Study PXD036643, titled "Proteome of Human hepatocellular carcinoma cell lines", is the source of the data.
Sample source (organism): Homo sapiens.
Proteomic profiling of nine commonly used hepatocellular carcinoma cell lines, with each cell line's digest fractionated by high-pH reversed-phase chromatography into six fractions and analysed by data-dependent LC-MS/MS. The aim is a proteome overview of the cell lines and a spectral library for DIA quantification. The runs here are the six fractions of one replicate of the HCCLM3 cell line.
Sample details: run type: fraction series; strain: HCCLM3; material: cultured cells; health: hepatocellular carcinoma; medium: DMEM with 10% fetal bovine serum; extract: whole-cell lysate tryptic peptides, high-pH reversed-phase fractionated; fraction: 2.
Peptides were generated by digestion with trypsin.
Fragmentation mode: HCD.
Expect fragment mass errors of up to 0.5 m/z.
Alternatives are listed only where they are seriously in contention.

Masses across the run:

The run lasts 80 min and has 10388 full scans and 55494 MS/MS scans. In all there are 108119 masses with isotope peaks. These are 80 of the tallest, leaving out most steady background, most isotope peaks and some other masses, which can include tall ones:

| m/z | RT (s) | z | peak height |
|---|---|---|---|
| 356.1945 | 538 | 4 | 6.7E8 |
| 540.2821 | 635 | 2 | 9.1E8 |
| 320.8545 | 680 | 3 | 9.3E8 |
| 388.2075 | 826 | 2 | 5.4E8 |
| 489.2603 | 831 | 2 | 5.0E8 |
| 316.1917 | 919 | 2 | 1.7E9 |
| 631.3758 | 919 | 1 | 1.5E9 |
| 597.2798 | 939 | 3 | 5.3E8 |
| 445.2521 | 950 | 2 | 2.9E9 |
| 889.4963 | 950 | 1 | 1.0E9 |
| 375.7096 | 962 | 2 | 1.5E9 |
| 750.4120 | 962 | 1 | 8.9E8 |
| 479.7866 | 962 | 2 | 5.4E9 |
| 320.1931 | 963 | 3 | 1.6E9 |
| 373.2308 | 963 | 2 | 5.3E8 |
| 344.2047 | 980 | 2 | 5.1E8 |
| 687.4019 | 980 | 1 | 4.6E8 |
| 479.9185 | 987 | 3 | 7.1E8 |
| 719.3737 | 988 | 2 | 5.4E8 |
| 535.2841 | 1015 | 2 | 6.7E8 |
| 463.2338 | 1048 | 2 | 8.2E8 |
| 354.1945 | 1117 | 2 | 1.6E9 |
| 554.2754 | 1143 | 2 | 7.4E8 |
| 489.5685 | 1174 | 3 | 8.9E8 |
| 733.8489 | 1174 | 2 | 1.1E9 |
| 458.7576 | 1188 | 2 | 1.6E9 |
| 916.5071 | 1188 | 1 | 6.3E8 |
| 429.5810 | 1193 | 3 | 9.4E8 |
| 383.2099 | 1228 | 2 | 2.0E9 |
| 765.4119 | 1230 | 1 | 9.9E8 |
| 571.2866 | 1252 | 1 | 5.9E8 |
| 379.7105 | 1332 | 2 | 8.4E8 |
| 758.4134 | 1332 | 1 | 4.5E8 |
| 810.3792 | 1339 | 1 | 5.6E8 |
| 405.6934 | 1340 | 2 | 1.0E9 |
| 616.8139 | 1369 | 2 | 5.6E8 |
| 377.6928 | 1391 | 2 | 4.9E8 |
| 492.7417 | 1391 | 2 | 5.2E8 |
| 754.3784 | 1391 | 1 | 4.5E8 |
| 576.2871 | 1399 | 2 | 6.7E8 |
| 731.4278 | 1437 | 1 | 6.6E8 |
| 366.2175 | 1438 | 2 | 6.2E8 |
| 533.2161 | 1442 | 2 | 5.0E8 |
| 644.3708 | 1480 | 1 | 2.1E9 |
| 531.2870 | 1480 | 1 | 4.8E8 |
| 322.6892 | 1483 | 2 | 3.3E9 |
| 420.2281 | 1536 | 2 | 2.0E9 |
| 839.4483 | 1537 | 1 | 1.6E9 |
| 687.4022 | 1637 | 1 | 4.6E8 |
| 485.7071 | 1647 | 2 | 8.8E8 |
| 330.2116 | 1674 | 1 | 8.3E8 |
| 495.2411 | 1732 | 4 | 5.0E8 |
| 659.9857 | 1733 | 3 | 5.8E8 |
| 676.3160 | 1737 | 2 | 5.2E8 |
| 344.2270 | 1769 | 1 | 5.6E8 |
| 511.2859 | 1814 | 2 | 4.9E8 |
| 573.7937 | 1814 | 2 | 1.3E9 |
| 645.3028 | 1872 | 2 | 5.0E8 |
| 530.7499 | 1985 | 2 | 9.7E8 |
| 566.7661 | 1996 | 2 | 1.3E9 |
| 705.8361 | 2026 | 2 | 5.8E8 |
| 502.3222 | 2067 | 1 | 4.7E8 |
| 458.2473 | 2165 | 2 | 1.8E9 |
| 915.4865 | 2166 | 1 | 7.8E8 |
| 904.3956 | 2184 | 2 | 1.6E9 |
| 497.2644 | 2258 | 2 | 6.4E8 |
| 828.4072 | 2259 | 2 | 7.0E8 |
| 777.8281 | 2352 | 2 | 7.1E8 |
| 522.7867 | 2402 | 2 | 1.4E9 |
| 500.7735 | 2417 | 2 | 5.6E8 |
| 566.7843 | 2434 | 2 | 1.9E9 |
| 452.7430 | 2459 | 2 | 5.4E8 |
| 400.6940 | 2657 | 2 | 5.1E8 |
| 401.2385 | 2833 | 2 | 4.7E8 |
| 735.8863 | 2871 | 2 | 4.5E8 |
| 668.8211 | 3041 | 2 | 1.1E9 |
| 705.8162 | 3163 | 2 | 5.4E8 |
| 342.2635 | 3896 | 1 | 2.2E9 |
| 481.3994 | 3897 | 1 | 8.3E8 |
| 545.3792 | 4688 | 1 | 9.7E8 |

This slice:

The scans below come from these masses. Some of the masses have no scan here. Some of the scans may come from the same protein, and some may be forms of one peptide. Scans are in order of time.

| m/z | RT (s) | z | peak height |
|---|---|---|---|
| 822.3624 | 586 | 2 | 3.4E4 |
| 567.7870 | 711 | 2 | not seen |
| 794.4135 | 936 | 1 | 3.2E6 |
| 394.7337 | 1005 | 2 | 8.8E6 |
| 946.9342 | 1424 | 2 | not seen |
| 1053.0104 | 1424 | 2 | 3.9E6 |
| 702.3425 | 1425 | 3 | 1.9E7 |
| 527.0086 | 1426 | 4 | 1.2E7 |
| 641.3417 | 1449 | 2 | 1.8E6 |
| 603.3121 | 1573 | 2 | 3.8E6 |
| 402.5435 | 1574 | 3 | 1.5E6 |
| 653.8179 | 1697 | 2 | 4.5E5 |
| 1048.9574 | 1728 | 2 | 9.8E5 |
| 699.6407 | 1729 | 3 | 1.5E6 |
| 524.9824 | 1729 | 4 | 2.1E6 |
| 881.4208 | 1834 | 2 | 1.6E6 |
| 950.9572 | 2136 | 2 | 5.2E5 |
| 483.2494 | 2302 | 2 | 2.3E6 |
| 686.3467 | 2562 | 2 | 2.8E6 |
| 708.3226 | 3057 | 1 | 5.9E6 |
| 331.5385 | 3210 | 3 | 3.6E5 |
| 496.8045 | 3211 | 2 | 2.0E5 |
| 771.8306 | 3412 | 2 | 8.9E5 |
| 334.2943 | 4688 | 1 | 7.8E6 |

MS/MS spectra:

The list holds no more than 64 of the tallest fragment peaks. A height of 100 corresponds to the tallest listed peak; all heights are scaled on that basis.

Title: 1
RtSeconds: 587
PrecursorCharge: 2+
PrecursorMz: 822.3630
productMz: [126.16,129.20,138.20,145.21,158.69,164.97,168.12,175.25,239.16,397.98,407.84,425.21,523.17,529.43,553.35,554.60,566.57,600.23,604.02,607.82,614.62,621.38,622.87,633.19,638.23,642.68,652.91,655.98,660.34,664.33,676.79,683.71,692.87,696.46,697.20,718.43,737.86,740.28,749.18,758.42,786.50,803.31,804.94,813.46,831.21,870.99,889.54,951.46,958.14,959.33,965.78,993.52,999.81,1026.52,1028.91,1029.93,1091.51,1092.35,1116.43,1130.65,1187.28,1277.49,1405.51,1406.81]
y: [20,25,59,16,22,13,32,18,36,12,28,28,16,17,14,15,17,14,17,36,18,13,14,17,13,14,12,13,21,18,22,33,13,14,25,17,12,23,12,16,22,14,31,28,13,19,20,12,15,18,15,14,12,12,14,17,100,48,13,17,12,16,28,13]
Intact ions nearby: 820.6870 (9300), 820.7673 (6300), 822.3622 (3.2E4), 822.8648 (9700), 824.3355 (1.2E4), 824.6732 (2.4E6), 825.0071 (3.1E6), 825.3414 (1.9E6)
Annotation: y1 +R at 175.25, y5 at 600.23, y9 at 1091.51, y12 +GEK at 1405.51, b2 +HT at 239.16, b4 +GE at 425.21, b5 +K at 553.35, b9-H2O at 1026.52, y9+i at 1092.35
Possible identities: {"HTGEKPYAC[+57.0215]AHC[+57.0215]GR": "probable, 95%"}

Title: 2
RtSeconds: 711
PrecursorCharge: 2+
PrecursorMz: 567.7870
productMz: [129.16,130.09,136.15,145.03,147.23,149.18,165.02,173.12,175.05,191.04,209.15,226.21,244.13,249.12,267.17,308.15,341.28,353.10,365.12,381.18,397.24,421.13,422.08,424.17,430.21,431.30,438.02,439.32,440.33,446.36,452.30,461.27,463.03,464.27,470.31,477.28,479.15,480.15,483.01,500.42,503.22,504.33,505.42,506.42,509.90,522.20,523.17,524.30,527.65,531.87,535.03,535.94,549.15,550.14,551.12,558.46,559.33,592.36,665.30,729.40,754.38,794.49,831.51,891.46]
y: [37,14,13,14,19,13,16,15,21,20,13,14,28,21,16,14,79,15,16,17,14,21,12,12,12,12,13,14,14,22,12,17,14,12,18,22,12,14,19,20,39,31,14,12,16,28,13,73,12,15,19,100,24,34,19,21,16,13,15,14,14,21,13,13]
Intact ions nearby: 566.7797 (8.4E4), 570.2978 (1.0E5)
Annotation: y1 +K at 147.23, y3 +PP at 341.28, y4 +E at 470.31, y6 +FH at 754.38, b2 +TA at 173.12, b4 +AH at 381.18, b6 +FH at 665.30, b7 +E at 794.49, y1-H2O at 129.16, y4-H2O at 452.30, b3-H2O or y2-H2O at 226.21, b3 or y2 at 244.13, y7²⁺ or b8²⁺ at 446.36, y7 or b8 at 891.46
Possible identities: {"TAAHFHEPPK": "confident, 99%"}

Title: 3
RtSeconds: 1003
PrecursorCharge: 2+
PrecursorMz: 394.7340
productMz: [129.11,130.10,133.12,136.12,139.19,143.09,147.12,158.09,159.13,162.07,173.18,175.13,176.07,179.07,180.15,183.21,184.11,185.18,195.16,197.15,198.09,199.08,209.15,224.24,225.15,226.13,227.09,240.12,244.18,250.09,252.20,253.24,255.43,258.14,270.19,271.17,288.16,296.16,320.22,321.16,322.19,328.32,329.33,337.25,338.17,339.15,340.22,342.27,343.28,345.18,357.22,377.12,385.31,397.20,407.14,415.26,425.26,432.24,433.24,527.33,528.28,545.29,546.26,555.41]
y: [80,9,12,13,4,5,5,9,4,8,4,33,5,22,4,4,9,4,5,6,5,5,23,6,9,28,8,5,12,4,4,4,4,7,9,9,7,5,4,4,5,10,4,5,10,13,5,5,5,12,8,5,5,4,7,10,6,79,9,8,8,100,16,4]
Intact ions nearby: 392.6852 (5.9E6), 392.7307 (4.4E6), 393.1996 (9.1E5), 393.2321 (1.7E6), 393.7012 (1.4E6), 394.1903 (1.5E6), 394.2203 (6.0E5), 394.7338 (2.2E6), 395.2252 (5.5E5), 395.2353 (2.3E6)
Annotation: y1 +R at 175.13, y2 +I at 288.16, y3 +G at 345.18, y4 +S at 432.24, y5 +L at 545.29, b2 +DK at 244.18, b3 +L at 357.22, y1-NH3 at 158.09, y2-H2O at 270.19, y4-NH3 at 415.26, y5-H2O at 527.33, b2-H2O at 226.13, b3-H2O at 339.15, y4+i at 433.24, y5+i at 546.26
Possible identities: {"DKLSGIR": "confident, 99%"}

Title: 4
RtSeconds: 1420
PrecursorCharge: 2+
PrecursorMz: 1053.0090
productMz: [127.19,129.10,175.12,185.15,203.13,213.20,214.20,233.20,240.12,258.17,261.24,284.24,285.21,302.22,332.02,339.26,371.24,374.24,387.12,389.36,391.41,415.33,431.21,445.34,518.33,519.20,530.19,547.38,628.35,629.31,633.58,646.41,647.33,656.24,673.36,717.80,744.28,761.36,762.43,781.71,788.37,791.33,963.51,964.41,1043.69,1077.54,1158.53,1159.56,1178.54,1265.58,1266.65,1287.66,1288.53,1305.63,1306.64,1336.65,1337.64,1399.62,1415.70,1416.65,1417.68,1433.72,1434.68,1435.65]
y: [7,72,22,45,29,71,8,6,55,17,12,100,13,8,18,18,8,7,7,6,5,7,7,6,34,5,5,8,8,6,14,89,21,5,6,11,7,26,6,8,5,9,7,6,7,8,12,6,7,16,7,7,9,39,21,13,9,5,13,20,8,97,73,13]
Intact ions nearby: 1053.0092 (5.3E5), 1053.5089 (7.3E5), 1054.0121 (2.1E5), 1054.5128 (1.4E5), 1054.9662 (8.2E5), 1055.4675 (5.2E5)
Annotation: y3 +DEK at 391.41, y4 +R at 547.38, y5 +V at 646.41, y6 +D at 761.36, y8 +SD at 963.51, y9 +N at 1077.54, y10 +T at 1178.54, y11 +S at 1265.58, y11²⁺ at 633.58, y12 +A at 1336.65, y13 +P at 1433.72, y13²⁺ at 717.80, y14²⁺ +K at 781.71, b2 +LV at 213.20, b3 +A at 284.24, b4 +M at 415.33, y1-H2O at 129.10, y2-H2O at 258.17, y3-NH3 at 374.24, y5-H2O at 628.35, y13-H2O at 1415.70, y13-NH3 at 1416.65, a2 at 185.15, y5+i at 647.33, y6+i at 762.43, y11+i at 1266.65, y12+i at 1337.64, y13-NH3+i at 1417.68, y13+i at 1434.68
Possible identities: {"LVAMEKPASTNSDDVRDEK": "confident, 99%"}

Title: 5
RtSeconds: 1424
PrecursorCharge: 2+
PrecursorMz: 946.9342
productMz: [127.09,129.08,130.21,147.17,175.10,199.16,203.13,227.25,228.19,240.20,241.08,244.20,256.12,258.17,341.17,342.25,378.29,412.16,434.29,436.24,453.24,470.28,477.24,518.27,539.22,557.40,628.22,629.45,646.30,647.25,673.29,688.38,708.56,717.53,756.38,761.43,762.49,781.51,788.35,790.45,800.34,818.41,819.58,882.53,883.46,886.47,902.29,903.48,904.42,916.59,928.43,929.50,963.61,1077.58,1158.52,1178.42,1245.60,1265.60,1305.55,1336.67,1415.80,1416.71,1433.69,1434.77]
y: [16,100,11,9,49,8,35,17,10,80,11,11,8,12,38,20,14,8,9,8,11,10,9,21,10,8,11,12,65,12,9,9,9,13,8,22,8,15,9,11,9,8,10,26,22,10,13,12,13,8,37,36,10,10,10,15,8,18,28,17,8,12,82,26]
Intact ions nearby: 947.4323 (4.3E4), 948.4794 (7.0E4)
Relative to scan 4, this peptide measures about 212.15 Da lighter. Shared peaks include scan 4's y8, y9, y10, y11, y12, y13, y13²⁺ and y14²⁺. Shifted by that mass: that scan's b4 to 203.13 (b2 here).
Annotation: y1 +K at 147.17, y5 at 646.30, y6 +D at 761.43, y8 +SD at 963.61, y9 +N at 1077.58, y10 +T at 1178.42, y11 +S at 1265.60, y12 +A at 1336.67, y13 +P at 1433.69, y13²⁺ at 717.53, y14²⁺ +K at 781.51, b2 +AM at 203.13, b5 +EKP at 557.40, b6 +A at 628.22, y1-H2O at 129.08, y2-H2O at 258.17, y5-NH3 at 629.45, a2 at 175.10, b5-H2O or y9²⁺ at 539.22, y5+i at 647.25, y6+i at 762.49, y13+i at 1434.77
Possible identities: {"AMEKPASTNSDDVRDEK": "confident, 99%"}

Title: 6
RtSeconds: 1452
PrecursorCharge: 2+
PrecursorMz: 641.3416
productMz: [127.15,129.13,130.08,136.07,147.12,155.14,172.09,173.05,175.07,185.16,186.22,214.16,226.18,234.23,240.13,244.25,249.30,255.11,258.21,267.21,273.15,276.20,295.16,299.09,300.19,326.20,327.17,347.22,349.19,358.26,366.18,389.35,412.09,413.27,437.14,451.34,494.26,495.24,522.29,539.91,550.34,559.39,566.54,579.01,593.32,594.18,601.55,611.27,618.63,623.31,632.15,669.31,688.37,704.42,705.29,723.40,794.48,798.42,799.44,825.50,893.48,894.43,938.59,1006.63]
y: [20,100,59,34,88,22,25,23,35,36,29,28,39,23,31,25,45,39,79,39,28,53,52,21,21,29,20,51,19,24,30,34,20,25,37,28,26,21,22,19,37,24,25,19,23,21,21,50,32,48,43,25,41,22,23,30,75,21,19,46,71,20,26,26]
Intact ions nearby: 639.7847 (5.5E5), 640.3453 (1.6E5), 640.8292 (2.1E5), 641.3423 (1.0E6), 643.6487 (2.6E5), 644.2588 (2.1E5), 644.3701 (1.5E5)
Annotation: y1 +K at 147.12, y2 +E at 276.20, y3 +I at 389.35, y5 +AV at 559.39, y6 +E at 688.37, y7 +H at 825.50, y7²⁺ at 413.27, y8 +L at 938.59, b2 +GN at 172.09, b3 +T at 273.15, b7 at 723.40, b8 +A at 794.48, b9 +V at 893.48, b10 +I at 1006.63, y1-H2O at 129.13, b2-NH3 at 155.14, b3-H2O at 255.11, b4-H2O at 326.20, b7-H2O at 705.29, precursor-H2O²⁺ at 632.15, b9+i at 894.43
Possible identities: {"GNTALHEAVIEK": "confident, 99%"}

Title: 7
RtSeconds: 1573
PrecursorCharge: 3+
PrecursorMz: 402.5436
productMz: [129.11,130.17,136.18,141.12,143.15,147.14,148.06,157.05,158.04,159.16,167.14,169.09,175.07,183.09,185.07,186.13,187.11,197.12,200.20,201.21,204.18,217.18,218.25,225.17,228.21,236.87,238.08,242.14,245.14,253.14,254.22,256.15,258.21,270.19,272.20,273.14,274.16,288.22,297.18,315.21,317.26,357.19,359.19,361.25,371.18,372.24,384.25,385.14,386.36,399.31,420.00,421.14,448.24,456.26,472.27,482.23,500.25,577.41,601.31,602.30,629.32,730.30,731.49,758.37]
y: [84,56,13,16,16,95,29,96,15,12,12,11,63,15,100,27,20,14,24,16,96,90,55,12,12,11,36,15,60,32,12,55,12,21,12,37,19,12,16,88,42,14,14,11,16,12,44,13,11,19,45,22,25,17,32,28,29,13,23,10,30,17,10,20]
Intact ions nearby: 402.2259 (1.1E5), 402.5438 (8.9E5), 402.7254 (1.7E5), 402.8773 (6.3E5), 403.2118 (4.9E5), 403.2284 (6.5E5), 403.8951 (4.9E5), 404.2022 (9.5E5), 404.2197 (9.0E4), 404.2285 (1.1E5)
Annotation: y1 +K at 147.14, y2 +G at 204.18, y3 +L at 317.26, y4 +M at 448.24, y5 +E at 577.41, b2 +LR at 270.19, b3 +E at 399.31, b3²⁺ at 200.20, b4 +T at 500.25, b5 +E at 629.32, b5²⁺ at 315.21, b6 +E at 758.37, y1-H2O at 129.11, b2-NH3 at 253.14
Possible identities: {"LRETEEMLGK": "confident, 99%"}

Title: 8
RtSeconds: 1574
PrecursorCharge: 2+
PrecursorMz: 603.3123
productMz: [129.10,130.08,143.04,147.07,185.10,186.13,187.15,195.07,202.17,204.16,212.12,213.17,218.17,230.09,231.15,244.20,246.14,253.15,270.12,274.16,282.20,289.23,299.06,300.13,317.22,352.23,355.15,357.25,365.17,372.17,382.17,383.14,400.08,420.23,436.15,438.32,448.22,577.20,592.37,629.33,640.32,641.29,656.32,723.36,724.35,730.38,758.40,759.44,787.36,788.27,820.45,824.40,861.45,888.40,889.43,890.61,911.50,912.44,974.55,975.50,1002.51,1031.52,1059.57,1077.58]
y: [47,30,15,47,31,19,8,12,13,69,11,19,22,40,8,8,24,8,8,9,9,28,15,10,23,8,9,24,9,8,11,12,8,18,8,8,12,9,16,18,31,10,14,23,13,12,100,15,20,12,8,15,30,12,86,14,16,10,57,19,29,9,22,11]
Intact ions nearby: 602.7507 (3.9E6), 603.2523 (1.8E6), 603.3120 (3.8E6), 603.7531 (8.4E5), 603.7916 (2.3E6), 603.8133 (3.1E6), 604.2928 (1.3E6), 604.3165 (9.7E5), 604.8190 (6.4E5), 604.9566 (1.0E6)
The same neutral mass as scan 7, in a different charge state and at about the same time. Recurring here: scan 7's b2, b5, b6, y1, y2, y3, y4 and y5.
Annotation: y1 +K at 147.07, y2 +G at 204.16, y3 +L at 317.22, y4 +M at 448.22, y5 +E at 577.20, y5²⁺ at 289.23, b2 +LR at 270.12, b5 +ETE at 629.33, b6 +E at 758.40, b7 +M at 889.43, b8 +L at 1002.51, b9 +G at 1059.57, y1-H2O at 129.10, b2-NH3 at 253.15, b3-NH3 at 382.17, a6 at 730.38, a9 at 1031.52, b6+i at 759.44, b7+i at 890.61
Possible identities: {"LRETEEMLGK": "confident, 99%"}

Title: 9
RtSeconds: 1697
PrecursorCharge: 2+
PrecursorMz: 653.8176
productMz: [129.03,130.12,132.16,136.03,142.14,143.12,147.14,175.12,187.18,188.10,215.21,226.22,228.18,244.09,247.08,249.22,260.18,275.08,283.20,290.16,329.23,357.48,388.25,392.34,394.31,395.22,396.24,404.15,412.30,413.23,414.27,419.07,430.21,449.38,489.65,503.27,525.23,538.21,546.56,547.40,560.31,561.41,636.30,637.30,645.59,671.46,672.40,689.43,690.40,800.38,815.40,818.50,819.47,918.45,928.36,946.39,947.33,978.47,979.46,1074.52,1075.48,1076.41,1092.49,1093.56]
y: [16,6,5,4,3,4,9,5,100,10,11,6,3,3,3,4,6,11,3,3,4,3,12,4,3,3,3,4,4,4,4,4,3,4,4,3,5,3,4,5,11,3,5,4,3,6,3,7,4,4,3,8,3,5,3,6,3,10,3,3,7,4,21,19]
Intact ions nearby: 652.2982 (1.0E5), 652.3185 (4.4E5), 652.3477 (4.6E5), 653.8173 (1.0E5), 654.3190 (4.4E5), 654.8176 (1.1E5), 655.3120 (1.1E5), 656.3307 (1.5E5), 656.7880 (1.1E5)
Annotation: y1 +K at 147.14, y2 +L at 260.18, y3 +K at 388.25, y4 +D at 503.27, y5 +G at 560.31, y6 +E at 689.43, y7 +E at 818.50, y8 +C[+57.0215] at 978.47, y9 +N at 1092.49, b2 +TI at 215.21, b3 +N at 329.23, y1-H2O at 129.03, y6-H2O at 671.46, y7-H2O at 800.38, y9-H2O at 1074.52, y9-NH3 at 1075.48, a2 at 187.18, y5+i at 561.41, y6+i at 690.40, y7+i at 819.47, y8+i at 979.46, y9-NH3+i at 1076.41, y9+i at 1093.56
Possible identities: {"TINC[+57.0215]EEGDKLK": "confident, 99%"}

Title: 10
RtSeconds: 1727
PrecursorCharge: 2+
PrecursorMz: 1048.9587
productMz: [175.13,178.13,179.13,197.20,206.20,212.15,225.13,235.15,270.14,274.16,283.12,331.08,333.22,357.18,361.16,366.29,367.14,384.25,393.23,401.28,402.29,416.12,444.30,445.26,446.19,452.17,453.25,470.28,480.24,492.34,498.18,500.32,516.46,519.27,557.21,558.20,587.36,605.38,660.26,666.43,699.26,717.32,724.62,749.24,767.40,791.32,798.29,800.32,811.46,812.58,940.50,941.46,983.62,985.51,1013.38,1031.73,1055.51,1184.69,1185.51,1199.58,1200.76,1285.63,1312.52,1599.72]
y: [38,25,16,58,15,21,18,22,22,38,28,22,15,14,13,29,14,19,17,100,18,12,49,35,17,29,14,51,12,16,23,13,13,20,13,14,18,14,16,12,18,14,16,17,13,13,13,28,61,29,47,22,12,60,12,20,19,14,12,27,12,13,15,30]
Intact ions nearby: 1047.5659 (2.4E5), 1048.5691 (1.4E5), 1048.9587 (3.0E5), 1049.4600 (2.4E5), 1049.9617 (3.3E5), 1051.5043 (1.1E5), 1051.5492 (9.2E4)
Annotation: y1 +R at 175.13, y3 +LL at 401.28, y4 +D at 516.46, y5 +A at 587.36, y7 +SH at 811.46, y8 +E at 940.50, y9 +D at 1055.51, y10 +E at 1184.69, y11 +T at 1285.63, y14 +PGC[+57.0215] at 1599.72, y14²⁺ at 800.32, b2 +LC[+57.0215] at 274.16, b3 +S at 361.16, b4 +H at 498.18, y2-H2O at 270.14, y3-NH3 at 384.25, y17-H2O²⁺ at 983.62, b4-H2O at 480.24, a3 at 333.22, a4 at 470.28, b14²⁺ or y14-H2O²⁺ at 791.32, y3+i at 402.29, y7+i at 812.58, y8+i at 941.46, y10+i at 1185.51
Possible identities: {"LC[+57.0215]SHPGC[+57.0215]TEDESHADLLR": "confident, 99%"}

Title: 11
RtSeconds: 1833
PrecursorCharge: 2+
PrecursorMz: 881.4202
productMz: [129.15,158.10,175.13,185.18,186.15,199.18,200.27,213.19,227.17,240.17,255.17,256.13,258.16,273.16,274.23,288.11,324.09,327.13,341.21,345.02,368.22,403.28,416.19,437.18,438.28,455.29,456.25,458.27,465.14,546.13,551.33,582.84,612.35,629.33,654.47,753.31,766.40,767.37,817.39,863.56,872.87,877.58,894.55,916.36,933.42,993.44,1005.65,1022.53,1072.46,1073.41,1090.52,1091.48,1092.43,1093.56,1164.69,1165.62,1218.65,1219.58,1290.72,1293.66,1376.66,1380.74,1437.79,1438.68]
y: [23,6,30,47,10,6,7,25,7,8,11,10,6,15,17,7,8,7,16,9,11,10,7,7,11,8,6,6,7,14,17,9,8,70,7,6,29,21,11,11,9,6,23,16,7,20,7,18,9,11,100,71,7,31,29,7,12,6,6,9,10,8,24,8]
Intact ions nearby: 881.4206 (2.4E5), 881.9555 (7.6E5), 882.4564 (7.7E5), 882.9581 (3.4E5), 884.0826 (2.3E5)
Annotation: y1 +R at 175.13, y5 at 551.33, y7 +SE at 767.37, y9 +PE at 993.44, y10 +P at 1090.52, y10²⁺ at 546.13, y11 +K at 1218.65, y13 +SA at 1376.66, y16²⁺ +GSL at 817.39, b2 +QG at 186.15, b3 +S at 273.16, y10-H2O at 1072.46, y10-NH3 at 1073.41, b3-H2O at 255.17, b4-H2O at 368.22, b5-H2O at 455.29, b7-H2O at 654.47, y10+i at 1091.48, y11+i at 1219.58
Possible identities: {"QGSLSAKPPESEGFGDR": "confident, 99%"}

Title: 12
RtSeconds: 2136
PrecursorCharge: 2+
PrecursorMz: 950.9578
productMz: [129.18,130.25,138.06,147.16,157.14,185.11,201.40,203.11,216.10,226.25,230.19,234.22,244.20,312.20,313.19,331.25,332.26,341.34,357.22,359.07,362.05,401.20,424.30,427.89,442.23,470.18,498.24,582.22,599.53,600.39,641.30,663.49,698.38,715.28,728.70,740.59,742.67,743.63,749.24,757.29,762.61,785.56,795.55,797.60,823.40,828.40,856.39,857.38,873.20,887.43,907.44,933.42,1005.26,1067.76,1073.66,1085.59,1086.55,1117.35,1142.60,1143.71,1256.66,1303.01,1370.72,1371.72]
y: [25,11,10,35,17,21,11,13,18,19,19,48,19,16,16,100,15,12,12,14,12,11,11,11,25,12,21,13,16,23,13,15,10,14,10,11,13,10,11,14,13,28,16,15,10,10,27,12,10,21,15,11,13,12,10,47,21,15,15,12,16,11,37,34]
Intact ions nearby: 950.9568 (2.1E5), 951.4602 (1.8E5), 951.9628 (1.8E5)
Annotation: y1 +K at 147.16, y2 +S at 234.22, y3 +P at 331.25, y17²⁺ at 873.20, b5 at 498.24, b6 +T at 599.53, b7 +W at 785.56, b8 +A at 856.39, b10 +ND at 1085.59, b11 +G at 1142.60, b13 +LD at 1370.72, a1 or y1-H2O at 129.18, b8+i at 857.38, b10+i at 1086.55, b11+i at 1143.71, b13+i at 1371.72
Possible identities: {"RAQAATWANDGLDAEPSK": "confident, 99%"}

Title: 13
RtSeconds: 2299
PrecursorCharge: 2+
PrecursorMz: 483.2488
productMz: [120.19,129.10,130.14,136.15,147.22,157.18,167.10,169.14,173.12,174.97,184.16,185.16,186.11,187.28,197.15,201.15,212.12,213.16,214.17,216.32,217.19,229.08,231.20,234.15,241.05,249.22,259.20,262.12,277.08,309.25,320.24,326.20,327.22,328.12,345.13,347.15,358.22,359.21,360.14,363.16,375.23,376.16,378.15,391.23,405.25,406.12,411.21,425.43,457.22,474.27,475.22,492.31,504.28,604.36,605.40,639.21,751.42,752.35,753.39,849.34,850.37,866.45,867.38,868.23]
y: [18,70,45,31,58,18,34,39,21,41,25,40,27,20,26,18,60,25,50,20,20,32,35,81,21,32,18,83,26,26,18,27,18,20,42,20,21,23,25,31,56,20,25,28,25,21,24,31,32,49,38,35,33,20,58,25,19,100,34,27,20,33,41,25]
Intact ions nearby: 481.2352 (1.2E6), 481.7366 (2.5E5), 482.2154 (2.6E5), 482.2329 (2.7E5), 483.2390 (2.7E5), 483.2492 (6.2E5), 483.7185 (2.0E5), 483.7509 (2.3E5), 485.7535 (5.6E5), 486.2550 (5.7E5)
Annotation: y1 +K at 147.22, y2 +D at 262.12, y3 +I at 375.23, y4 +E at 504.28, y5 +T at 605.40, y6 +F at 752.35, y7 +N at 866.45, b2 +VN at 214.17, y1-H2O at 129.10, y3-NH3 at 358.22, b2-NH3 at 197.15, precursor-H2O²⁺ at 474.27, immonium F at 120.19, y3+i at 376.16, y6+i at 753.39
Possible identities: {"VNFTEIDK": "confident, 99%"}

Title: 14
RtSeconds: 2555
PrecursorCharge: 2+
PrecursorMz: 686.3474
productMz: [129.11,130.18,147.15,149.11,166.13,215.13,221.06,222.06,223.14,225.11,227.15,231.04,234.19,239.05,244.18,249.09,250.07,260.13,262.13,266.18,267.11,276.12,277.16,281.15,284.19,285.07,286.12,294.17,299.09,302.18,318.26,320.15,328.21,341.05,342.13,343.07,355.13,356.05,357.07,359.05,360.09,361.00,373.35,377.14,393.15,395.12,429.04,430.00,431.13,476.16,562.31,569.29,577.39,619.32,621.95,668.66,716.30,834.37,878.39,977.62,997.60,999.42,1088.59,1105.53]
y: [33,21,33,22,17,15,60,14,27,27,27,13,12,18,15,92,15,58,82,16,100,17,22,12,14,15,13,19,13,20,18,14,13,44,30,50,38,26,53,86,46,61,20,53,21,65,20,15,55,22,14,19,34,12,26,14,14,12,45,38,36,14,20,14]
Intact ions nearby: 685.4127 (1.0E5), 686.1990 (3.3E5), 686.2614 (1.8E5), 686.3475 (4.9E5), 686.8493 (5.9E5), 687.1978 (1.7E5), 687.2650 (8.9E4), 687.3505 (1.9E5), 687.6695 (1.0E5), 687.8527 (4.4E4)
Annotation: y1 +K at 147.15, y2 +L at 260.13, y3 +L at 373.35, y5 +GF at 577.39, y8 +GED at 878.39, y9 +V at 977.62, y10 +Q at 1105.53, y11²⁺ +H at 621.95, b2 +EH at 267.11, b3 +Q at 395.12, b9 at 999.42, y1-H2O at 129.11, y10-NH3 at 1088.59, b2-H2O at 249.09, b3-H2O at 377.14, b4-H2O at 476.16, b8-H2O at 834.37, a2 at 239.05
Possible identities: {"EHQVGEDGFLLK": "confident, 99%"}

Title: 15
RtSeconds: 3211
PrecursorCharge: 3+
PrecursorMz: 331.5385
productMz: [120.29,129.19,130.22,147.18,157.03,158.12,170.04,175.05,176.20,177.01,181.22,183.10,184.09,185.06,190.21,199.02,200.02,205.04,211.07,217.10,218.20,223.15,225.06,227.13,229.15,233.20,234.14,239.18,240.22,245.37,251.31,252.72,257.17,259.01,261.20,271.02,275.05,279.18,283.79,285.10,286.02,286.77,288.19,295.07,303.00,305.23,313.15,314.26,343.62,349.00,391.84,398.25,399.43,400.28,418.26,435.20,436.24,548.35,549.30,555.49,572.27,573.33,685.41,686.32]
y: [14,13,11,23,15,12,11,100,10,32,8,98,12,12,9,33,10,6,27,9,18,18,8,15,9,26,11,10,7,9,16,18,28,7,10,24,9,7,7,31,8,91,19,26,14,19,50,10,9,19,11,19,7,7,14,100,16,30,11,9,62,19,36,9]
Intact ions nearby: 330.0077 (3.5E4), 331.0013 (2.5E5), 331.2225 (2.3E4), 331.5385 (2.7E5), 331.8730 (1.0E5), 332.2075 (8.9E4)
Annotation: y1 +R at 175.05, y2 +L at 288.19, y3 +F at 435.20, y3²⁺ at 218.20, y4 +H at 572.27, y4²⁺ at 286.77, y5 +L at 685.41, y6²⁺ +P at 391.84, y1-H2O at 157.03, a2 at 183.10, b2 or b4²⁺ at 211.07, y3+i at 436.24, y4+i at 573.33, y5+i at 686.32
Possible identities: {"PLPLHFLR": "probable, 90%"}

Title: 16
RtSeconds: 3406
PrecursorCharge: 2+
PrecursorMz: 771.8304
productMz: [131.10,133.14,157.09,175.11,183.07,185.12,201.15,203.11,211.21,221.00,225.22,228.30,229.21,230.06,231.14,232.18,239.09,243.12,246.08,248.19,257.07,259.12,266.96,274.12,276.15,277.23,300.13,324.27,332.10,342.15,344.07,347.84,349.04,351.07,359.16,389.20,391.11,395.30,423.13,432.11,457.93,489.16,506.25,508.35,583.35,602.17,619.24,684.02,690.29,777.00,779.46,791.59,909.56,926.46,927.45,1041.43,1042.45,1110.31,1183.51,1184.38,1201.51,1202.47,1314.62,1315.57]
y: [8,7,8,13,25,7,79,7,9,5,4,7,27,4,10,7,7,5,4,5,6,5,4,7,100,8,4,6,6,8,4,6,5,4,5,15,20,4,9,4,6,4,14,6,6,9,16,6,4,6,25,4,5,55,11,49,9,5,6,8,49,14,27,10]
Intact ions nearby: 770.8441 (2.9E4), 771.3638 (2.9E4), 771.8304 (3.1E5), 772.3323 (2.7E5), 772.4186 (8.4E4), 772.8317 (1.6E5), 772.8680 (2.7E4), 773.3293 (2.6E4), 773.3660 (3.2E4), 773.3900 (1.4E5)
Annotation: y1 +R at 175.11, y2 +T at 276.15, y3 +D at 391.11, y4 +D at 506.25, y5 +L at 619.24, y6 +C[+57.0215] at 779.46, y7 +F at 926.46, y8 +D at 1041.43, y9 +C[+57.0215] at 1201.51, y10 +L at 1314.62, b2 +EV at 229.21, b3 +L at 342.15, y1-H2O at 157.09, y2-NH3 at 259.12, y4-NH3 at 489.16, y5-NH3 at 602.17, y9-H2O at 1183.51, y9-NH3 at 1184.38, b2-H2O at 211.21, b3-H2O at 324.27, a2 at 201.15, y7+i at 927.45, y8+i at 1042.45, y9+i at 1202.47, y10+i at 1315.57
Possible identities: {"EVLC[+57.0215]DFC[+57.0215]LDDTR": "confident, 99%"}

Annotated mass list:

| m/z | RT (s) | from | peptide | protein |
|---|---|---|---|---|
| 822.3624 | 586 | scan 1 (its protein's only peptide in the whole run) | HTGEKPYAC[+57.0215]AHC[+57.0215]GR | ZNF771 (rests on one peptide) |
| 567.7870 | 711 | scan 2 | TAAHFHEPPK | RBM19 |
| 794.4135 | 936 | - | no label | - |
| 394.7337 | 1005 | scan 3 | DKLSGIR | TRIM16 (or a close relative) |
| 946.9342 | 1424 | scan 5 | AMEKPASTNSDDVRDEK | G6PD |
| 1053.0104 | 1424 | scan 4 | LVAMEKPASTNSDDVRDEK | G6PD |
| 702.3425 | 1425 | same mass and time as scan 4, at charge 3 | LVAMEKPASTNSDDVRDEK | G6PD |
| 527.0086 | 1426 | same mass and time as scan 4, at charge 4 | LVAMEKPASTNSDDVRDEK | G6PD |
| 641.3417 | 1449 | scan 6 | GNTALHEAVIEK | ANKRD27 |
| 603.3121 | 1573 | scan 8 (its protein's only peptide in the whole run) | LRETEEMLGK | CHMP4C (rests on one peptide) |
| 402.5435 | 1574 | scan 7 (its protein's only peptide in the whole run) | LRETEEMLGK | CHMP4C (rests on one peptide) |
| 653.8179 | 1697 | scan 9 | TINC[+57.0215]EEGDKLK | IFI16 |
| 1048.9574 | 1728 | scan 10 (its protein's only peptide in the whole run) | LC[+57.0215]SHPGC[+57.0215]TEDESHADLLR | ASB6 (rests on one peptide) |
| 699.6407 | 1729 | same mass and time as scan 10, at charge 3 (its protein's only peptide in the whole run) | LC[+57.0215]SHPGC[+57.0215]TEDESHADLLR | ASB6 (rests on one peptide) |
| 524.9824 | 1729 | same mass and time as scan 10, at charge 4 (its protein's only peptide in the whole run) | LC[+57.0215]SHPGC[+57.0215]TEDESHADLLR | ASB6 (rests on one peptide) |
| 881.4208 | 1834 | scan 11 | QGSLSAKPPESEGFGDR | ANKRD27 |
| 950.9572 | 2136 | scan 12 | RAQAATWANDGLDAEPSK | RBM19 |
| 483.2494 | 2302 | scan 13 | VNFTEIDK | AFG2A |
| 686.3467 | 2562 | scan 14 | EHQVGEDGFLLK | STAT5A (or a close relative) |
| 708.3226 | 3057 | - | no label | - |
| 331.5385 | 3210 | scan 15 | PLPLHFLR | - |
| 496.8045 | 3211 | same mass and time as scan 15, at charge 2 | PLPLHFLR | - |
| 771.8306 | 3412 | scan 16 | EVLC[+57.0215]DFC[+57.0215]LDDTR | TRIM16 |
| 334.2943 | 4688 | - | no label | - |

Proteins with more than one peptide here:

- Scans 2 and 12: 2 peptides of Probable RNA-binding protein 19 (RBM19, Q9Y4C8). These scans cover residues 143-160 and 923-932 of its 960 residues.
- Scans 3 and 16: 2 peptides of Tripartite motif-containing protein 16 (TRIM16, O95361). These scans cover residues 74-85 and 305-311 of its 564 residues. 1 of the peptides could also come from a close relative.
- Scans 4 and 5: 2 peptides of Glucose-6-phosphate 1-dehydrogenase (G6PD, P11413). These scans cover residues 270-288 of its 515 residues.
- Scans 6 and 11: 2 peptides of Ankyrin repeat domain-containing protein 27 (ANKRD27, Q96NW4). These scans cover residues 364-380 and 843-854 of its 1050 residues.